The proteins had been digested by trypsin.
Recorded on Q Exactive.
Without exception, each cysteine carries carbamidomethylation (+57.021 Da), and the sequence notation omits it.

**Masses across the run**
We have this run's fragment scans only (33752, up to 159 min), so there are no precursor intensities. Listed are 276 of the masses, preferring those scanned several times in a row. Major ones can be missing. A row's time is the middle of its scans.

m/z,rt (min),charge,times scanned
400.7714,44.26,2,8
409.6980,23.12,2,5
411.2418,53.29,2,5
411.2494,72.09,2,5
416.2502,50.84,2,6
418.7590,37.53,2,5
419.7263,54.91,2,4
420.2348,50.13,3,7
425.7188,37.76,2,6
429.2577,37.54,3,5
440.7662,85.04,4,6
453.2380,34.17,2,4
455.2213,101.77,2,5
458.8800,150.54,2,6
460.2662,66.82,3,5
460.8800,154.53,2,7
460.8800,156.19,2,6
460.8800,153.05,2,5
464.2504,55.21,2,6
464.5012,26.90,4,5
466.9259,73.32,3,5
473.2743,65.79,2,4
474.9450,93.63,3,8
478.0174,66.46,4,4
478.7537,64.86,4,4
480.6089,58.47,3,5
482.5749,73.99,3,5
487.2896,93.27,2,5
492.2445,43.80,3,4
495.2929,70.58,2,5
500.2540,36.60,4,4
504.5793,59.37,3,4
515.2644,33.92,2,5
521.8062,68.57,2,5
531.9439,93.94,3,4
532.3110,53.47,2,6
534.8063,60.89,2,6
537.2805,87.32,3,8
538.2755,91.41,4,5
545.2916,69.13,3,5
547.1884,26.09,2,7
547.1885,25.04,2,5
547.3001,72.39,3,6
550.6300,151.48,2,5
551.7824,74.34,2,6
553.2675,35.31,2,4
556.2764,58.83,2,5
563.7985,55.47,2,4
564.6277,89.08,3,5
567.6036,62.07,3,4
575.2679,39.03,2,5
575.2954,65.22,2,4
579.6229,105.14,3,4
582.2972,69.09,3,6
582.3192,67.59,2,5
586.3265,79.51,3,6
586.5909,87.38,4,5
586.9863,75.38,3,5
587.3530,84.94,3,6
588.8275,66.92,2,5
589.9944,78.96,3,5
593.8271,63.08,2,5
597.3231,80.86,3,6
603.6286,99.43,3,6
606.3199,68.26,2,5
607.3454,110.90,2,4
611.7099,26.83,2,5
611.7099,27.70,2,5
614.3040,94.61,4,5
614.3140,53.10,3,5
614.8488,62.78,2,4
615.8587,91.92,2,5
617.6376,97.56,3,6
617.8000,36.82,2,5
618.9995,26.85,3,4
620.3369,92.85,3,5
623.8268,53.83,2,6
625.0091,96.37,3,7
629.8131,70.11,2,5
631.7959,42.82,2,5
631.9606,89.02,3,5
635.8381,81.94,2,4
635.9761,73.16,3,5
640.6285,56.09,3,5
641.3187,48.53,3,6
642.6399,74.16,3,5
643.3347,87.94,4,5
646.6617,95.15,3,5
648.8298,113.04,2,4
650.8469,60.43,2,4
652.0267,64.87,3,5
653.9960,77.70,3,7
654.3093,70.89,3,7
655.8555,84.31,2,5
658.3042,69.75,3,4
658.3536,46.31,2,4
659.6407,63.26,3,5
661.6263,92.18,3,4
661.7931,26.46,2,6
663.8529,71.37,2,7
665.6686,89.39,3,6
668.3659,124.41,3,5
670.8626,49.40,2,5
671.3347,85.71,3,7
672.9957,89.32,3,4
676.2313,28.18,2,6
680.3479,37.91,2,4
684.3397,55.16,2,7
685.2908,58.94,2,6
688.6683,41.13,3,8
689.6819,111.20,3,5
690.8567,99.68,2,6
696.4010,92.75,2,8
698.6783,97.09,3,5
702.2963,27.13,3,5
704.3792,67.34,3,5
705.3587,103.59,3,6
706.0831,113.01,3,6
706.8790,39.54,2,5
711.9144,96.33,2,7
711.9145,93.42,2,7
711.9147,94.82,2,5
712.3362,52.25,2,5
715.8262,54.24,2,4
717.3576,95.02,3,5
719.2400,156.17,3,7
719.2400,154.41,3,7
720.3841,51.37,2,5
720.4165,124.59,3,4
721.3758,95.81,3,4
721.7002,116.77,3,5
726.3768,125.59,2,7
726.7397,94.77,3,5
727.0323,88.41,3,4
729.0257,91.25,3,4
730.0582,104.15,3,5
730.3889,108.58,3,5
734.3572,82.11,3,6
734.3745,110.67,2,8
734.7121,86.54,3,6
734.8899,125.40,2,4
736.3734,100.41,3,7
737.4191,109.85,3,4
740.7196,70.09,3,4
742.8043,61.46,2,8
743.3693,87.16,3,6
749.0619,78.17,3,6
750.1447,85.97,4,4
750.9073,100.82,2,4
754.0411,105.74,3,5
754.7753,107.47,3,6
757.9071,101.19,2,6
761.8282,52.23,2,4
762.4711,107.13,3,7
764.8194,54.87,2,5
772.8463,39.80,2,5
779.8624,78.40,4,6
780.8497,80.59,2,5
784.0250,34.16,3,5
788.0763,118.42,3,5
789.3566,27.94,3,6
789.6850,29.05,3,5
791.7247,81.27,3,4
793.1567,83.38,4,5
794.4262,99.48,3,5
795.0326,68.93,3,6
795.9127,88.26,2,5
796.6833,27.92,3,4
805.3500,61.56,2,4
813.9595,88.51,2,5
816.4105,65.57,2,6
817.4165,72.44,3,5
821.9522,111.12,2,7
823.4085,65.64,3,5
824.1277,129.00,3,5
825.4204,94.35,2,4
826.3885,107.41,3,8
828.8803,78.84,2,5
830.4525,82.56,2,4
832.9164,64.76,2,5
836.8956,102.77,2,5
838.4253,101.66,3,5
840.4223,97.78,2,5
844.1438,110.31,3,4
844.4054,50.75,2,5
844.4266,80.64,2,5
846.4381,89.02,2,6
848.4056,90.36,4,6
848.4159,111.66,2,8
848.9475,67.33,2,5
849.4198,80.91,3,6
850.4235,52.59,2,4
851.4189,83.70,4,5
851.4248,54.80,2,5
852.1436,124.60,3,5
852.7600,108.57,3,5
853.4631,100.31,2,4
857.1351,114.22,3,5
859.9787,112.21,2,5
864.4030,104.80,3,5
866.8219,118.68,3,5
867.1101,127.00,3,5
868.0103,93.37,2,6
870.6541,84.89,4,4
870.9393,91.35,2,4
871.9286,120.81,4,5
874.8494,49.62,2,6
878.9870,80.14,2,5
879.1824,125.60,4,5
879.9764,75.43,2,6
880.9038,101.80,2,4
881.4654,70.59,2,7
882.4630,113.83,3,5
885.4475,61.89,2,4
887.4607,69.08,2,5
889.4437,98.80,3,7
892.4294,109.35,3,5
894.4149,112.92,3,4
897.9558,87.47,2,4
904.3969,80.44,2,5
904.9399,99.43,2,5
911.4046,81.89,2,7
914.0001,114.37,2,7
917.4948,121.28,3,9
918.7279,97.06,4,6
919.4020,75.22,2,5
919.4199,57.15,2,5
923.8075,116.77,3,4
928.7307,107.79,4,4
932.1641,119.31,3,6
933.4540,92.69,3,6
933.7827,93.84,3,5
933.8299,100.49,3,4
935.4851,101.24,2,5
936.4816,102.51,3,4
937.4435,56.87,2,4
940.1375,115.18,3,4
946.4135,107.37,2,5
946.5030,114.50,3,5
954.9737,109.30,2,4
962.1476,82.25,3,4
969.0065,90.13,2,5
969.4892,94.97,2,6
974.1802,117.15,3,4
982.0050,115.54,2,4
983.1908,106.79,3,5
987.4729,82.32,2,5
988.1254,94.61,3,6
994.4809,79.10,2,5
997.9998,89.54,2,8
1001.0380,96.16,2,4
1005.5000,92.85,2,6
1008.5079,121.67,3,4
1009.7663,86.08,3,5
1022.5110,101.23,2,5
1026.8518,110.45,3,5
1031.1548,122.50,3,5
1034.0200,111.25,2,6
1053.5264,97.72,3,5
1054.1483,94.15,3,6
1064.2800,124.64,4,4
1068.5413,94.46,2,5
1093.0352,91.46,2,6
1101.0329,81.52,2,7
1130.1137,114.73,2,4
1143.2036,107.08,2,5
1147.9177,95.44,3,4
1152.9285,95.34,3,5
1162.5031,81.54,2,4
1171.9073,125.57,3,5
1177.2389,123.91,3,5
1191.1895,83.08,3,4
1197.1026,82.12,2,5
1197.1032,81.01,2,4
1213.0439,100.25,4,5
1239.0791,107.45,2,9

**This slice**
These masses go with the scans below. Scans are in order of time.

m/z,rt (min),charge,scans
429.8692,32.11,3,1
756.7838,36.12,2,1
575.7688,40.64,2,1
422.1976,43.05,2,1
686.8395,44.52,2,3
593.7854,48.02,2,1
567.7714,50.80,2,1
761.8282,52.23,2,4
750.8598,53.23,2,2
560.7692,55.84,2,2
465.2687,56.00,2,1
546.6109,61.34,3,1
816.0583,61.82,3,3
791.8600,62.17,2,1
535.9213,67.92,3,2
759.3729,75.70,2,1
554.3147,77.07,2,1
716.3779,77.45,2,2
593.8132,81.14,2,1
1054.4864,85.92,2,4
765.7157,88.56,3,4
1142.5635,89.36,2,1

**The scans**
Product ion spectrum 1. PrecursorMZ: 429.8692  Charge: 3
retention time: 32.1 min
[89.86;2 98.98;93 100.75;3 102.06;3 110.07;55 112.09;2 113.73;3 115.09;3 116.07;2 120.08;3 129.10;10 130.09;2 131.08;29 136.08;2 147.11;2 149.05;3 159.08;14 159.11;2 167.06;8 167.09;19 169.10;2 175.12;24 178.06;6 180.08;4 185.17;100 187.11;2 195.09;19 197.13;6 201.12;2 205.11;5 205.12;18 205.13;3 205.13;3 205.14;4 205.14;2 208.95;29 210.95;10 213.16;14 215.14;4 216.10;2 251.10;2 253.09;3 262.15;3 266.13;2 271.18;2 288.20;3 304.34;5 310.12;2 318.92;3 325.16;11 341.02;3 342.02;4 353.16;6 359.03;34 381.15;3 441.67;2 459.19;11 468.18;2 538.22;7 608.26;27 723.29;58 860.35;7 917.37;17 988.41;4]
Labelled peaks: y1 +R (175.12), y2 +L (288.20), y4 +CC (608.26), y5 +D (723.29), y6 +H (860.35), y7 +G (917.37), y7^2 (459.19), y8 +A (988.41), y9^2 +S (538.22), b2 +LV (213.16), y2-NH3 (271.18), a2 (185.17), int SA-CO (131.08), int SA (159.08), int VS-CO (159.11), int GH-CO (167.09), int VS-H2O (169.10), int VS (187.11), int GH (195.09), int SAG (216.10), int HD (253.09), int AGH (266.13), int GHD (310.12), int SAGH (353.16), int AGHD (381.15), imm(H) (110.07), imm(R-NH3) (112.09)
Leading candidate: LVSAGHDCCLR
Estimated confidence: 0.99

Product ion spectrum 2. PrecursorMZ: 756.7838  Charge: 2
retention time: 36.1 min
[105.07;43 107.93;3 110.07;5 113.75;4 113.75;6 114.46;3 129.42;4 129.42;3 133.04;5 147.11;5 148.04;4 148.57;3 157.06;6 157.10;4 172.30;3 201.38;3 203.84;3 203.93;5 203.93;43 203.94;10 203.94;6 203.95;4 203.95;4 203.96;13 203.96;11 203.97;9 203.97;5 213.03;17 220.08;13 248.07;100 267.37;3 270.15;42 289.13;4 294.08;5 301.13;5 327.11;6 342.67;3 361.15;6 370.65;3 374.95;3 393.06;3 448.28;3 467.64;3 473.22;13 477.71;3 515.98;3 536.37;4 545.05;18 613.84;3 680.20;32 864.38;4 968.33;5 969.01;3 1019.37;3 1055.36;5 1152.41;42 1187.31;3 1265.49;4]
Labelled peaks: y2 +CD (294.08), y5 +PEC (680.20), y7 +CK (968.33), y8 +S (1055.36), y9 +P (1152.41), y10 +L (1265.49), b2 +SC (248.07), b3 +L (361.15), a2 (220.08), int PSCK (473.22), imm(C(cam)) (133.04)
Leading candidate: SCLPSCKPECCD
Estimated confidence: 0.99

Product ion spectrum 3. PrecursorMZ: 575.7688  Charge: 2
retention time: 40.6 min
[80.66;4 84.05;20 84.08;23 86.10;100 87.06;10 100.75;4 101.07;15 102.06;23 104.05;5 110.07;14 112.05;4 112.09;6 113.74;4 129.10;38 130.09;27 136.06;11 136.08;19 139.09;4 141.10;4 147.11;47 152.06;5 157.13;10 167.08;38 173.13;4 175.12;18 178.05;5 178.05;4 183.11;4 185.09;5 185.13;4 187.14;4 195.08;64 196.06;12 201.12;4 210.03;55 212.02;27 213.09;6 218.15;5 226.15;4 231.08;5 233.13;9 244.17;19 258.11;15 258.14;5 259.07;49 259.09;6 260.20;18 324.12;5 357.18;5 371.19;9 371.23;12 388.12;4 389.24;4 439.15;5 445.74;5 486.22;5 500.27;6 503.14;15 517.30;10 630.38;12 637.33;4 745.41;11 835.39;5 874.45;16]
Labelled peaks: y1 +K (147.11), y2 +I (260.20), y3 +E (389.24), y4 +Q (517.30), y5 +L (630.38), y6 +D (745.41), y7 +E (874.45), y1-H2O (129.10), y1-NH3 (130.09), y3-H2O (371.23), y4-NH3 (500.27), b2-CH4SO (213.09), b2-H2O (259.07), b3-H2O (388.12), b4-H2O (503.14), a1 (102.06), int DLQ (357.18), int LQE (371.19), int EDLQ (486.22), imm(E-H2O) (84.05), imm(K-NH3) (84.08), imm(L/I) (86.10), imm(Q) (101.07), imm(M) (104.05)
Leading candidate: EM[+15.9949]EDLQEIK
Estimated confidence: 0.99

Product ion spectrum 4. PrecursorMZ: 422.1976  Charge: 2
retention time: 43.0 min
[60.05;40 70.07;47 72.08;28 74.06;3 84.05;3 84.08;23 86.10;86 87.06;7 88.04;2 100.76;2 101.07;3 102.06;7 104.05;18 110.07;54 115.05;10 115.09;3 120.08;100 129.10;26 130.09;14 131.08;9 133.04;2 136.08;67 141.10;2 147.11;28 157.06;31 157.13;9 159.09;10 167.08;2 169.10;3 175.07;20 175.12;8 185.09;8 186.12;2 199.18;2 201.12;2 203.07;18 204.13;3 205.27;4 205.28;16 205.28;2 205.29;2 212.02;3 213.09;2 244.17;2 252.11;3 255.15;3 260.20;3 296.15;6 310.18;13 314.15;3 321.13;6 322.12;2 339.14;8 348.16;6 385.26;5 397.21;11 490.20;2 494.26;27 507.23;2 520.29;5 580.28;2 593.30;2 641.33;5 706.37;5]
Labelled peaks: y1 +K (147.11), y2 +Y (310.18), y3 +S (397.21), y4 +P (494.26), y5 +F (641.33), b2 +SD (203.07), y1-H2O (129.10), y1-NH3 (130.09), a1 (60.05), a2 (175.07), int PS-H2O (167.08), int PS (185.09), int PSY (348.16), imm(P) (70.07), imm(K-NH3) (84.08), imm(D) (88.04), imm(F) (120.08), imm(Y) (136.08)
Leading candidate: SDFPSYK
Estimated confidence: 0.98

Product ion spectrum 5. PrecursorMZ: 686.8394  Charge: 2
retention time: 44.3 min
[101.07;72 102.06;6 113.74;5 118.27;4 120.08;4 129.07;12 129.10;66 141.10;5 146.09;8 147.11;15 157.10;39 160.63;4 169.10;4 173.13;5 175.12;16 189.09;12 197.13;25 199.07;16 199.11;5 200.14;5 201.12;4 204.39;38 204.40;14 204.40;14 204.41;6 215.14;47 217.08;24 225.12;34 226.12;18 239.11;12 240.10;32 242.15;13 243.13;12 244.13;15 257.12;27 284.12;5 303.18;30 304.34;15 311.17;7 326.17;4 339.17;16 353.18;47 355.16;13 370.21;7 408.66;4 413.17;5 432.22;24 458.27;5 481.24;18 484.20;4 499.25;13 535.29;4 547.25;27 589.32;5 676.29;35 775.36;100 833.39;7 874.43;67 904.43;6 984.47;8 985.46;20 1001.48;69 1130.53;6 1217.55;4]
Labelled peaks: y1 +R (175.12), y2 +Q (303.18), y3 +E (432.22), y4 +D (547.25), y5 +E (676.29), y6 +V (775.36), y7 +V (874.43), b2 +EL (243.13), b4 +QQ (499.25), y8-H2O (984.47), y8-NH3 (985.46), b2-H2O (225.12), b3-H2O (353.18), b4-H2O (481.24), a1 (102.06), a2 (215.14), int LQ (242.15), int QQ (257.12), int LQQ (370.21), imm(Q) (101.07)
Leading candidate: ELQQVVEDEQR
Estimated confidence: 0.99

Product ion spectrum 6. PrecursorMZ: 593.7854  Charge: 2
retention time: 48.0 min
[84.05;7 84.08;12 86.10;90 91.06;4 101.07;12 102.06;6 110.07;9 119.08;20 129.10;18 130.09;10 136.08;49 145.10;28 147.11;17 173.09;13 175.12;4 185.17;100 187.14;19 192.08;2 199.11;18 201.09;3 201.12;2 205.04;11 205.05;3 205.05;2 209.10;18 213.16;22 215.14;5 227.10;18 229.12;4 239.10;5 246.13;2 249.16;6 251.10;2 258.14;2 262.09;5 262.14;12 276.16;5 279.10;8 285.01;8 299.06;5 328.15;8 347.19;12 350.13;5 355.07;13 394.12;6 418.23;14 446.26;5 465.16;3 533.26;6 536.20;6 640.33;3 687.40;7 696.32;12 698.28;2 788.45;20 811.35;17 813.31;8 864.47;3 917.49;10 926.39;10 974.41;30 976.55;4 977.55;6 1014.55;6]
Labelled peaks: y1 +K (147.11), y2 +E (276.16), y3 +A (347.19), y4 +A (418.23), y5 +D (533.26), y6 +Y (696.32), y7 +D (811.35), y8 +Y (974.41), b2 +VL (213.16), y1-H2O (129.10), y1-NH3 (130.09), y2-H2O (258.14), a2 (185.17), int AE-CO (173.09), int AE (201.09), int YD-CO (251.10), int YD (279.10), int YDA (350.13), int DYD (394.12), int DYDA (465.16), imm(E-H2O) (84.05), imm(K-NH3) (84.08), imm(L/I) (86.10), imm(E) (102.06), imm(Y) (136.08)
Leading candidate: VLYDYDAAEK
Estimated confidence: 0.99

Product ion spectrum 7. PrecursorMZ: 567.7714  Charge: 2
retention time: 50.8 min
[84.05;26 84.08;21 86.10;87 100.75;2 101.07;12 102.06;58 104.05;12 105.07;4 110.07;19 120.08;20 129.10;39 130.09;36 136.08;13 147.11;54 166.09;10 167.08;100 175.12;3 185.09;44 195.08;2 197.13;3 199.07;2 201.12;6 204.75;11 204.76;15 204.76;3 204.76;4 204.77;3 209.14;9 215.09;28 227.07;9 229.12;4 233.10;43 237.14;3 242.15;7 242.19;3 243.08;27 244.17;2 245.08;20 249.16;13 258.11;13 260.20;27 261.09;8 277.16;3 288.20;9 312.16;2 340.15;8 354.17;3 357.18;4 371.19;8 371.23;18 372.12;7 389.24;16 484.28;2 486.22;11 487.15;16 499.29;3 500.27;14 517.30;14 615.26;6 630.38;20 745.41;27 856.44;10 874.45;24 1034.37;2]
Compared with scan 3, the neutral mass is about 15.99 Da lighter. The peaks in common include that scan's y1, y2, y3, y4, y5, y6 and y7.
Labelled peaks: y1 +K (147.11), y2 +I (260.20), y3 +E (389.24), y4 +Q (517.30), y5 +L (630.38), y6 +D (745.41), y7 +E (874.45), b2 +EM (261.09), y1-H2O (129.10), y1-NH3 (130.09), y2-H2O (242.19), y3-H2O (371.23), y4-H2O (499.29), y4-NH3 (500.27), y7-H2O (856.44), b2-H2O (243.08), b3-H2O (372.12), b4-H2O (487.15), a1 (102.06), a2 (233.10), int DL-CO (201.12), int ED-H2O (227.07), int DL (229.12), int LQ (242.15), int ED (245.08), int QE (258.11), int DLQ (357.18), int LQE (371.19), int LQEI (484.28), int EDLQ (486.22), imm(E-H2O) (84.05), imm(K-NH3) (84.08), imm(L/I) (86.10), imm(Q) (101.07), imm(M) (104.05)
Leading candidate: EMEDLQEIK
Estimated confidence: 0.99

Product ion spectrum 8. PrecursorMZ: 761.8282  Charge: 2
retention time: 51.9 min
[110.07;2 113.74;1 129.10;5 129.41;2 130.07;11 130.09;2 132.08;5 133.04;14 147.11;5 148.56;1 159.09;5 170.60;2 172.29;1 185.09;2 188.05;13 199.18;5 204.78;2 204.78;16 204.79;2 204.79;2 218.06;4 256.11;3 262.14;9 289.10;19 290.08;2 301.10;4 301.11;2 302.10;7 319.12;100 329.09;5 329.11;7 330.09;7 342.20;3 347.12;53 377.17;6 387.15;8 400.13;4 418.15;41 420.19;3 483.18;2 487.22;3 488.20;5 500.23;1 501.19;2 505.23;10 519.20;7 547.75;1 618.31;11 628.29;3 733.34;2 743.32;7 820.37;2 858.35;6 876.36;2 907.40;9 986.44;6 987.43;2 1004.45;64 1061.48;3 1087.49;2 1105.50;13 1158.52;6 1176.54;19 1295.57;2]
Labelled peaks: y1 +K (147.11), y2 +D (262.14), y3 +D (377.17), y4 +Q (505.23), y5 +L (618.31), y6 +D (733.34), y7 +S (820.37), y8 +S (907.40), y9 +P (1004.45), y10 +T (1105.50), y11 +A (1176.54), b2 +CW (347.12), b3 +A (418.15), b4 +T (519.20), y1-H2O (129.10), y1-NH3 (130.09), y4-H2O (487.22), y4-NH3 (488.20), y9-H2O (986.44), y9-NH3 (987.43), y10-H2O (1087.49), y11-H2O (1158.52), b2-H2O (329.11), b4-H2O (501.19), a1 (133.04), a2 (319.12), int PS (185.09), int PSSD (387.15), int PSSDL (500.23), int PSSDLQ (628.29), imm(W) (159.09)
Leading candidate: CWATPSSDLQDDK
Estimated confidence: 0.99

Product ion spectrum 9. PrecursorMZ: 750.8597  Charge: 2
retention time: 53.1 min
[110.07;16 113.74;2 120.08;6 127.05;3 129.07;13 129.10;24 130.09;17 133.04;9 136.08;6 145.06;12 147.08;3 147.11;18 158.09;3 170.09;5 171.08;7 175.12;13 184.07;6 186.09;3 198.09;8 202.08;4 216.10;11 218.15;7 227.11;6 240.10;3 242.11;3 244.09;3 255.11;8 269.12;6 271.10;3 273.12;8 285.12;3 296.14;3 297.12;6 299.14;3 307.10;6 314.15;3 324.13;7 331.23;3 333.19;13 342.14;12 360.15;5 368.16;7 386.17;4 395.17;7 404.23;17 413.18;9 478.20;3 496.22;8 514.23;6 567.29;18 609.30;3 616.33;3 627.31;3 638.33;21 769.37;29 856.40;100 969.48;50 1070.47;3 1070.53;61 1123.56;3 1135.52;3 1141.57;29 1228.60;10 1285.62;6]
Labelled peaks: y1 +R (175.12), y3 +GT (333.19), y4 +A (404.23), y5 +Y (567.29), y6 +A (638.33), y7 +M (769.37), y8 +S (856.40), y9 +L (969.48), y10 +T (1070.53), y11 +A (1141.57), y12 +S (1228.60), y13 +G (1285.62), b2 +AG (129.07), b3 +S (216.10), b4 +G (273.12), b5 +S (360.15), y1-NH3 (158.09), y11-H2O (1123.56), b3-H2O (198.09), b4-H2O (255.11), b5-H2O (342.14), b6-H2O (413.18), b7-H2O (514.23), b8-H2O (627.31), int GS-H2O (127.05), int GS (145.06), int GSG-H2O (184.07), int GSG (202.08), imm(Y) (136.08)
Leading candidate: AGSGSATLSMAYAGTR
Estimated confidence: 0.99

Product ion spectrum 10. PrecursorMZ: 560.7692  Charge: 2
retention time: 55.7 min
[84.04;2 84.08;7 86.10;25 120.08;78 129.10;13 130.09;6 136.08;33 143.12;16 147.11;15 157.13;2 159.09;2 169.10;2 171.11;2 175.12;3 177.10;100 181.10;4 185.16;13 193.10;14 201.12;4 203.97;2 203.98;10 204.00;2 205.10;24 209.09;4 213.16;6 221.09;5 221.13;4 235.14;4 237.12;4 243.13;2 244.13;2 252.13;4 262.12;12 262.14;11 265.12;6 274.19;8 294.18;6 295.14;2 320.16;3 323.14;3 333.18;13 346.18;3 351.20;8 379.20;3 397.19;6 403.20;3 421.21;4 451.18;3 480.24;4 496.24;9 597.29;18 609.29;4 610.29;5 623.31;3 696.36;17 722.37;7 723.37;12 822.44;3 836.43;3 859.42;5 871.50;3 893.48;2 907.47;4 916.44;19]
Labelled peaks: y1 +K (147.11), y2 +D (262.14), y3 +A (333.18), y4 +Y (496.24), y5 +T (597.29), y6 +V (696.36), y7 +Y (859.42), y8 +G (916.44), b2 +GF (205.10), b3 +G (262.12), y1-H2O (129.10), y1-NH3 (130.09), y2-H2O (244.13), y7-H2O^2 (421.21), a2 (177.10), int GY-CO (193.10), int VT (201.12), int GY (221.09), int TY-CO (237.12), int TY (265.12), int GYV (320.16), int TYAD (451.18), imm(K-NH3) (84.08), imm(F) (120.08), imm(Y) (136.08)
Leading candidate: GFGYVTYADK
Estimated confidence: 0.99

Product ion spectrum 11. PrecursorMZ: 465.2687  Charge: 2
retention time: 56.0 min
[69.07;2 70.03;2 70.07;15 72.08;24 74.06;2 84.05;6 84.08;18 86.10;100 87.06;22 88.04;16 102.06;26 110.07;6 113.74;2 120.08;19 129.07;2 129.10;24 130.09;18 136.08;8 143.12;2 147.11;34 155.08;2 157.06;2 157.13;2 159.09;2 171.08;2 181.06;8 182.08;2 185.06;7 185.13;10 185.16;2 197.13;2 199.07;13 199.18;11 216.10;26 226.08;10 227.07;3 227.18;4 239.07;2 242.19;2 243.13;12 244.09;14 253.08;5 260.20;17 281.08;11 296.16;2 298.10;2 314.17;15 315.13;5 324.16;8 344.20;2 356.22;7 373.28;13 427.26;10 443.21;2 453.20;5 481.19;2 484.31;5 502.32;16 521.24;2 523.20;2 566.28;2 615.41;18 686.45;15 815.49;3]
Labelled peaks: y1 +K (147.11), y2 +I (260.20), y3 +I (373.28), y4 +E (502.32), y5 +L (615.41), y6 +A (686.45), y7 +E (815.49), b2 +NE (244.09), b3 +A (315.13), y1-H2O (129.10), y1-NH3 (130.09), y2-H2O (242.19), y4-H2O (484.31), b2-H2O (226.08), b2-NH3 (227.07), b3-NH3 (298.10), a1 (87.06), a2 (216.10), int AL-CO (157.13), int AL (185.13), int II-CO (199.18), int II (227.18), int LE (243.13), int EAL-H2O (296.16), int EAL (314.17), int LEI (356.22), int ALEI (427.26), int EALE (443.21), imm(E-H2O) (84.05), imm(K-NH3) (84.08), imm(L/I) (86.10), imm(E) (102.06)
Leading candidate: NEALEIIK
Estimated confidence: 0.99

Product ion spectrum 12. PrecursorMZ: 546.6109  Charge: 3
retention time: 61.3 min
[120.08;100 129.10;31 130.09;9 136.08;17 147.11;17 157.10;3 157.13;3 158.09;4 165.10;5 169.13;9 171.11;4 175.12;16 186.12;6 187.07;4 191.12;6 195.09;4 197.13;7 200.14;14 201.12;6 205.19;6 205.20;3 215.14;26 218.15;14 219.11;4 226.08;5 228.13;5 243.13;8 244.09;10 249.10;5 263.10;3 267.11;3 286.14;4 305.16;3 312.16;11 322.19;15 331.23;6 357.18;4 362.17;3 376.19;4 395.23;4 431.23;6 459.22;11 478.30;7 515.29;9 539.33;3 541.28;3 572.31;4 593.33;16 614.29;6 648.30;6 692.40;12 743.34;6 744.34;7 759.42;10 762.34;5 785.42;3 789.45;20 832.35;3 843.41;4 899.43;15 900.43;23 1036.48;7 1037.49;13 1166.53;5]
Labelled peaks: y1 +K (147.11), y2 +A (218.15), y3 +I (331.23), y4 +F (478.30), y5 +D (593.33), y6 +V (692.40), y7 +P (789.45), y7^2 (395.23), b6 (648.30), b7 +N (762.34), y1-H2O (129.10), y1-NH3 (130.09), y2-H2O (200.14), y2-NH3 (201.12), b3-H2O^2 (158.09), b7-H2O (744.34), b8-NH3 (832.35), int PVD (312.16), int VDF (362.17), int DFI (376.19), int PVDF (459.22), int PVDFI (572.31), imm(F) (120.08)
Leading candidate: FGKGEENSPVDFIAK
Estimated confidence: 0.99

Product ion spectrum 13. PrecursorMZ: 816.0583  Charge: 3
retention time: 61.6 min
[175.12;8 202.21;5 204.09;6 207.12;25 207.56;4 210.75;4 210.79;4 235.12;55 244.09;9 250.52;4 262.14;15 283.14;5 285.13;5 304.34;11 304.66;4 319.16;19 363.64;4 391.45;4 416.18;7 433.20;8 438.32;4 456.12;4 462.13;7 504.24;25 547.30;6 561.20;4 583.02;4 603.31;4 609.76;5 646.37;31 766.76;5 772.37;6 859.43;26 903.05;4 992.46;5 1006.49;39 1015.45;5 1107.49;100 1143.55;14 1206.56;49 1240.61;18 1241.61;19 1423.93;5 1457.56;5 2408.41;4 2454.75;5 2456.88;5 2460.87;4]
Labelled peaks: -
Leading candidate: unidentified

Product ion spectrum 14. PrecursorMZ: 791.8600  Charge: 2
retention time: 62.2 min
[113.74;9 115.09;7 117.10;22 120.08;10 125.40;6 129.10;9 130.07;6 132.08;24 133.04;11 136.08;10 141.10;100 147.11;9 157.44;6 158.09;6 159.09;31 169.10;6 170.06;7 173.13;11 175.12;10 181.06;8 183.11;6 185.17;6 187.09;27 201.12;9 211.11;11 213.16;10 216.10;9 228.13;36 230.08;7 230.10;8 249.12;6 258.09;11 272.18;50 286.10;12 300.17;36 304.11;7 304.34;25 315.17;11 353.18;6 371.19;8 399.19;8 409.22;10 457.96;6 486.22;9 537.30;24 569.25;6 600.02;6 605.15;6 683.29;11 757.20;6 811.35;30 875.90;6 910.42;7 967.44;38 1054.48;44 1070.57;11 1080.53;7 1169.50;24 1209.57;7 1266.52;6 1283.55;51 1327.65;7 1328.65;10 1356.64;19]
Labelled peaks: y1 +R (175.12), y3 +FS (409.22), y4 +C (569.25), y5 +N (683.29), y6 +Q (811.35), y7 +V (910.42), y8 +G (967.44), y9 +S (1054.48), y10 +D (1169.50), y11 +N (1283.55), b2 +LW (300.17), y1-NH3 (158.09), y11-NH3 (1266.52), a2 (272.18), imm(F) (120.08), imm(C(cam)) (133.04), imm(W) (159.09)
Leading candidate: LWNDSGVQNCFSR
Estimated confidence: 0.98

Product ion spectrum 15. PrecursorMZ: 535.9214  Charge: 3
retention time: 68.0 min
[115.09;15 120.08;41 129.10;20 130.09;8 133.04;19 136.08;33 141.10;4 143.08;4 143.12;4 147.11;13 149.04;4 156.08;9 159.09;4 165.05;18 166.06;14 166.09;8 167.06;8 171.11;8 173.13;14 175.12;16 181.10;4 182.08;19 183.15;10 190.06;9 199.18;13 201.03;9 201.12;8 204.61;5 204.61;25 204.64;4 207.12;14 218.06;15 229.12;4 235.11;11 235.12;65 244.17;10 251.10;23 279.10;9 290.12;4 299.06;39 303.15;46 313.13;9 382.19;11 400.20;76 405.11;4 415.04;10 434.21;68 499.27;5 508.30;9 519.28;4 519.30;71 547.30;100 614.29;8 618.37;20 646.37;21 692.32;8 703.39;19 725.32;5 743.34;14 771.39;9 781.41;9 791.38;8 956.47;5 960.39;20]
Labelled peaks: y1 +F (166.09), y2 +H (303.15), y3 +P (400.20), y4 +V (499.27), y5 +D (614.29), y6 +E (743.34), y8 +GC (960.39), y12^2 (725.32), b3 +RYN (434.21), b4 +I (547.30), b5 +V (646.37), b6 +G (703.39), y3-H2O (382.19), a4 (519.30), a5 (618.37), int GC-CO (190.06), int PH-CO (207.12), int GC (218.06), int PH (235.12), int CED (405.11), imm(F) (120.08), imm(C(cam)) (133.04), imm(Y) (136.08)
Leading candidate: RYNIVGCEDVPHF
Estimated confidence: 0.99

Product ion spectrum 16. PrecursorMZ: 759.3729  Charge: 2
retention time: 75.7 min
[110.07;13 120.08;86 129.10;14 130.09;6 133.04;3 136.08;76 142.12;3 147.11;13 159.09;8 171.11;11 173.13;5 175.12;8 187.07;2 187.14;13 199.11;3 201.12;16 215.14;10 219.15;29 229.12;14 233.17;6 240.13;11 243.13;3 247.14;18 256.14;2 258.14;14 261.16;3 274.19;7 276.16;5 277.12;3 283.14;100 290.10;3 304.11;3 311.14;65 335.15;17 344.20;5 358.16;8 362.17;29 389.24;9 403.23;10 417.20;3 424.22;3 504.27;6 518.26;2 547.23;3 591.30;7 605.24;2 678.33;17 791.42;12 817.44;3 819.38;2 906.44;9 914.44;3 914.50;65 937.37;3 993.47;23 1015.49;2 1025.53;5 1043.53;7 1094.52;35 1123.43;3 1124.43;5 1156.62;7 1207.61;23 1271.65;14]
Labelled peaks: y1 +K (147.11), y2 +E (276.16), y3 +I (389.24), y4 +D (504.27), y5 +S (591.30), y6 +S (678.33), y7 +L (791.42), y8 +D (906.44), y9 +S (993.47), y10 +T (1094.52), y11 +L (1207.61), b2 +YF (311.14), b3 +L (424.22), y1-H2O (129.10), y1-NH3 (130.09), y2-H2O (258.14), a2 (283.14), int LS-CO (173.13), int LT-CO (187.14), int LS (201.12), int LT (215.14), int DL (229.12), int FL-CO (233.17), int IE (243.13), int FL (261.16), int SSD (290.10), int TSD (304.11), int DIE (358.16), int LTSD (417.20), imm(F) (120.08), imm(Y) (136.08)
Leading candidate: YFLTSDLSSDIEK
Estimated confidence: 0.99

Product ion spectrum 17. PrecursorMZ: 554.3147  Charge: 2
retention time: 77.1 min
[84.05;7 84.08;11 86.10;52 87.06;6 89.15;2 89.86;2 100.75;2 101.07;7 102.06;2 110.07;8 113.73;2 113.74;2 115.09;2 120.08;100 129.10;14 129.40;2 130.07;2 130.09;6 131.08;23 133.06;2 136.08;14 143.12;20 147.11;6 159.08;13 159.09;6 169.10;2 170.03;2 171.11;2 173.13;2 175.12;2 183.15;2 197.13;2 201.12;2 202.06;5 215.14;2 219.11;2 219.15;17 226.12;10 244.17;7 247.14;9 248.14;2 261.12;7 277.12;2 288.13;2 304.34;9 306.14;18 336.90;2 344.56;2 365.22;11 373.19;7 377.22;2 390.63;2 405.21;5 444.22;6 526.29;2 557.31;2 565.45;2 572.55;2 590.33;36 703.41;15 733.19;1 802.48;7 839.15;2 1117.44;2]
Labelled peaks: y1 +K (147.11), y3 +FA (365.22), y5 +PQ (590.33), y6 +L (703.41), y7 +V (802.48), b2 +SA (159.08), b3 +F (306.14), b4 +V (405.21), y1-H2O (129.10), y1-NH3 (130.09), y2-NH3 (201.12), b3-H2O (288.13), a2 (131.08), a4 (377.22), int AF (219.11), int FV-CO (219.15), int PQ (226.12), int FV (247.14), int PQF (373.19), int PQFA (444.22), imm(Q-NH3) (84.05), imm(K-NH3) (84.08), imm(L/I) (86.10), imm(Q) (101.07), imm(F) (120.08)
Leading candidate: SAFVLPQFAK
Estimated confidence: 0.90

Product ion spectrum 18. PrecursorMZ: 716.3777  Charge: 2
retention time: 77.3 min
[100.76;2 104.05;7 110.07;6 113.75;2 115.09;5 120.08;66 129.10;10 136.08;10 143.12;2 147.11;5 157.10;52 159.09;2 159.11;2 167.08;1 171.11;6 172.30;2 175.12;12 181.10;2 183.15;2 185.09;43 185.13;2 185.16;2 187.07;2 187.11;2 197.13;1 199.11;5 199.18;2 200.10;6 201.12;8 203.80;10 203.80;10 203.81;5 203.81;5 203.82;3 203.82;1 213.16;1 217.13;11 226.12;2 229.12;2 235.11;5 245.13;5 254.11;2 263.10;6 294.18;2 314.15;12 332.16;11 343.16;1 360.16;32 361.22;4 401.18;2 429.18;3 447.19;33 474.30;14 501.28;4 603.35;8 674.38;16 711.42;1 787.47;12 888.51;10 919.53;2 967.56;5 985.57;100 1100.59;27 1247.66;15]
Labelled peaks: y1 +R (175.12), y3 +SV (361.22), y4 +I (474.30), y5 +E (603.35), y6 +A (674.38), y7 +L (787.47), y8 +T (888.51), y9 +P (985.57), y10 +D (1100.59), y11 +F (1247.66), b2 +SP (185.09), b3 +F (332.16), b4 +D (447.19), y9-H2O (967.56), b2-H2O (167.08), b3-H2O (314.15), b4-H2O (429.18), a2 (157.10), int SV-CO (159.11), int PT-CO (171.11), int PT-H2O (181.10), int LA (185.13), int SV (187.11), int PT (199.11), int IS (201.12), int PF-CO (217.13), int FD-CO (235.11), int PF (245.13), int FD (263.10), int PFD (360.16), imm(F) (120.08)
Leading candidate: SPFDPTLAEISVR
Estimated confidence: 0.99

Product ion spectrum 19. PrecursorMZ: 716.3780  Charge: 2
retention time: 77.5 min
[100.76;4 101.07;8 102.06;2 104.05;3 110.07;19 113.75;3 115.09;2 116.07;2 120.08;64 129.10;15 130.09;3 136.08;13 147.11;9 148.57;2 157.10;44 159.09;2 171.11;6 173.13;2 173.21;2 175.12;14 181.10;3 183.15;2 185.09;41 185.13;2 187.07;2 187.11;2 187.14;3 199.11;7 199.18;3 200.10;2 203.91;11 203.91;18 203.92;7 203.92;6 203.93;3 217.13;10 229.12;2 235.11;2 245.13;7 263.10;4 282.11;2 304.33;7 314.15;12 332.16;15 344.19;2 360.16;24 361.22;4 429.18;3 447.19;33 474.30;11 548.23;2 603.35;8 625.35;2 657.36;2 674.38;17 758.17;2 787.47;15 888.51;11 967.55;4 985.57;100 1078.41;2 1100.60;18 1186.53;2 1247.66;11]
Same precursor as scan 18 and at about the same time. Recurring here: that scan's y4, y5, y6, y7, y8, y9, y10 and y11.
Labelled peaks: y1 +R (175.12), y3 +SV (361.22), y4 +I (474.30), y5 +E (603.35), y6 +A (674.38), y7 +L (787.47), y8 +T (888.51), y9 +P (985.57), y10 +D (1100.60), y11 +F (1247.66), b2 +SP (185.09), b3 +F (332.16), b4 +D (447.19), y3-NH3 (344.19), y6-NH3 (657.36), y9-H2O (967.55), b3-H2O (314.15), b4-H2O (429.18), a2 (157.10), int PT-CO (171.11), int PT-H2O (181.10), int LA (185.13), int SV (187.11), int PT (199.11), int PF-CO (217.13), int FD-CO (235.11), int PF (245.13), int FD (263.10), int PFD (360.16), int PTLAEI (625.35), imm(E) (102.06), imm(F) (120.08)
Leading candidate: SPFDPTLAEISVR
Estimated confidence: 0.99

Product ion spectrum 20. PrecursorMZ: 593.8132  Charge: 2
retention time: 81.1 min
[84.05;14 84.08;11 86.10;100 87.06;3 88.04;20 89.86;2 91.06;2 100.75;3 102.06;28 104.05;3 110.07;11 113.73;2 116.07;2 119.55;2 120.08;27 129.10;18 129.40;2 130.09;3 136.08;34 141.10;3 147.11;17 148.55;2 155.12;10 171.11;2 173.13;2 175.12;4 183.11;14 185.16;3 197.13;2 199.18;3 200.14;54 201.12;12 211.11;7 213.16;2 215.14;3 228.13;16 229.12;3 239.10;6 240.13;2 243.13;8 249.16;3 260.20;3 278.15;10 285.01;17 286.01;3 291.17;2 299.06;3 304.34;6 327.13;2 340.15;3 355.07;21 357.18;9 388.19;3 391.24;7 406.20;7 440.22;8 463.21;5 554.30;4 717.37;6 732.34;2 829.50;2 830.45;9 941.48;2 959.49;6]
Labelled peaks: y1 +K (147.11), y2 +M (278.15), y3 +I (391.24), y4 +Y (554.30), y5 +Y (717.37), y6 +L (830.45), y7 +E (959.49), b2 +NL (228.13), b3 +E (357.18), y1-H2O (129.10), y1-NH3 (130.09), y7-H2O (941.48), b2-NH3 (211.11), b3-NH3 (340.15), a1 (87.06), a2 (200.14), int LE-CO (215.14), int LE (243.13), int YY (327.13), int ELY-H2O (388.19), int ELY (406.20), int LYY (440.22), imm(E-H2O) (84.05), imm(K-NH3) (84.08), imm(L/I) (86.10), imm(E) (102.06), imm(M) (104.05), imm(Y) (136.08)
Leading candidate: NLELYYIMK
Estimated confidence: 0.99

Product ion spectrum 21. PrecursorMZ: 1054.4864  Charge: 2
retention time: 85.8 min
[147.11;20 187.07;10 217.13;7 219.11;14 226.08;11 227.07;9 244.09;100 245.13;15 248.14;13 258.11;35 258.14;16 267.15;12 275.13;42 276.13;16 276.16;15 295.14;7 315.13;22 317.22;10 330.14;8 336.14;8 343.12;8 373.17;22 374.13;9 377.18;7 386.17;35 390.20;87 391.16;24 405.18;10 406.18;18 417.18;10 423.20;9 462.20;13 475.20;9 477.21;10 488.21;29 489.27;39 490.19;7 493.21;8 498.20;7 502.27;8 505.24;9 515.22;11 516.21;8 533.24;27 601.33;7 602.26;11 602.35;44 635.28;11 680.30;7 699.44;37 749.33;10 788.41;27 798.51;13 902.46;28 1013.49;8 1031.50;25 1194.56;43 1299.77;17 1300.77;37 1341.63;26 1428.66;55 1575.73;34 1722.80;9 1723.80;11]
Labelled peaks: y1 +K (147.11), y2 +E (276.16), y3 +N (390.20), y4 +V (489.27), y5 +L (602.35), y7 +GE (788.41), y8 +N (902.46), y9 +E (1031.50), y10 +Y (1194.56), y11 +F (1341.63), y12 +S (1428.66), y13 +F (1575.73), y14 +F (1722.80), b3 +AAD (258.11), b4 +Q (386.17), b5 +F (533.24), b6 +F (680.30), y2-H2O (258.14), y3-NH3 (373.17), y9-H2O (1013.49), b5-H2O (515.22), b5-NH3 (516.21), b7-H2O (749.33), a5 (505.24), int AD (187.07), int DQ (244.09), int QF-CO (248.14), int FF-CO (267.15), int QF (276.13), int FF (295.14), int ADQ (315.13), int DQF (391.16), int QFF (423.20), int ADQF (462.20), y14 iso1 (1723.80)
Leading candidate: AADQFFSFYENGELVNEK
Estimated confidence: 0.99

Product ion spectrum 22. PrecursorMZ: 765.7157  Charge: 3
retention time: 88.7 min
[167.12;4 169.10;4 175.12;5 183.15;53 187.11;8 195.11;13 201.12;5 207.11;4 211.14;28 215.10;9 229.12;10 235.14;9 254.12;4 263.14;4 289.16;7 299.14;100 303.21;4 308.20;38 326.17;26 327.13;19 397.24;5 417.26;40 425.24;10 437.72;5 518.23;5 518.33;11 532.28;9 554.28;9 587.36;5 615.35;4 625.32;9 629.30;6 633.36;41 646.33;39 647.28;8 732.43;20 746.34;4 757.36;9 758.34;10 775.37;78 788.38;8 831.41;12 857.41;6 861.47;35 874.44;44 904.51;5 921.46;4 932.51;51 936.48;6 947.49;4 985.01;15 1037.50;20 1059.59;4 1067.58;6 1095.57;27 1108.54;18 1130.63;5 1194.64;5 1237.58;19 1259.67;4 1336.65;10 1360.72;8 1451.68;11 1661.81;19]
Labelled peaks: -
Leading candidate: no reliable match

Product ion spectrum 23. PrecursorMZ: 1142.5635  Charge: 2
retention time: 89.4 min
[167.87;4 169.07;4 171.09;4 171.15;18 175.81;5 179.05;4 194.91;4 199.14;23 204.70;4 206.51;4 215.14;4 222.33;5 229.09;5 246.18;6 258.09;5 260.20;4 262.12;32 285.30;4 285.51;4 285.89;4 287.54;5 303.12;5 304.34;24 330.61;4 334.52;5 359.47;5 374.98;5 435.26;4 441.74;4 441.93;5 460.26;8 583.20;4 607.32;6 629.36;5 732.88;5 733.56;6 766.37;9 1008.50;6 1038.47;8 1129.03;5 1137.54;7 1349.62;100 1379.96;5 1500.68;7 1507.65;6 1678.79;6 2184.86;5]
Labelled peaks: y2 +VK (246.18), y6 (766.37), y8 +EL (1008.50), y9 +E (1137.54), y11 +PD (1349.62), b2 +VV (199.14), b4 +FN (460.26), b5 +F (607.32), a2 (171.15), int TL (215.14), int NN (229.09), int FN (262.12)
Leading candidate: VVFNFNTLPDEELNNYEVK
Estimated confidence: 0.90

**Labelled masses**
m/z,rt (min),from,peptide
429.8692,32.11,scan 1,LVSAGHDCCLR
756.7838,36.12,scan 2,SCLPSCKPECCD
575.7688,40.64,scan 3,EM[+15.9949]EDLQEIK
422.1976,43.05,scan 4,SDFPSYK
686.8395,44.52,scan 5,ELQQVVEDEQR
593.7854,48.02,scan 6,VLYDYDAAEK
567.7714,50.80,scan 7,EMEDLQEIK
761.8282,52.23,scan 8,CWATPSSDLQDDK
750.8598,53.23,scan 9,AGSGSATLSMAYAGTR
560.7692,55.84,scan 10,GFGYVTYADK
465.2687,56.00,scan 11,NEALEIIK
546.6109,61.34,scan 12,FGKGEENSPVDFIAK
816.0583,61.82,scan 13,unlabelled
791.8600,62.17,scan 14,LWNDSGVQNCFSR
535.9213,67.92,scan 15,RYNIVGCEDVPHF
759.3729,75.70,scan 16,YFLTSDLSSDIEK
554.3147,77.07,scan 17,SAFVLPQFAK
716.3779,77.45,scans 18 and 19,SPFDPTLAEISVR
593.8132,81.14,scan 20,NLELYYIMK
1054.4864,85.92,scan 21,AADQFFSFYENGELVNEK
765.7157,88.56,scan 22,unlabelled
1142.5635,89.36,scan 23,VVFNFNTLPDEELNNYEVK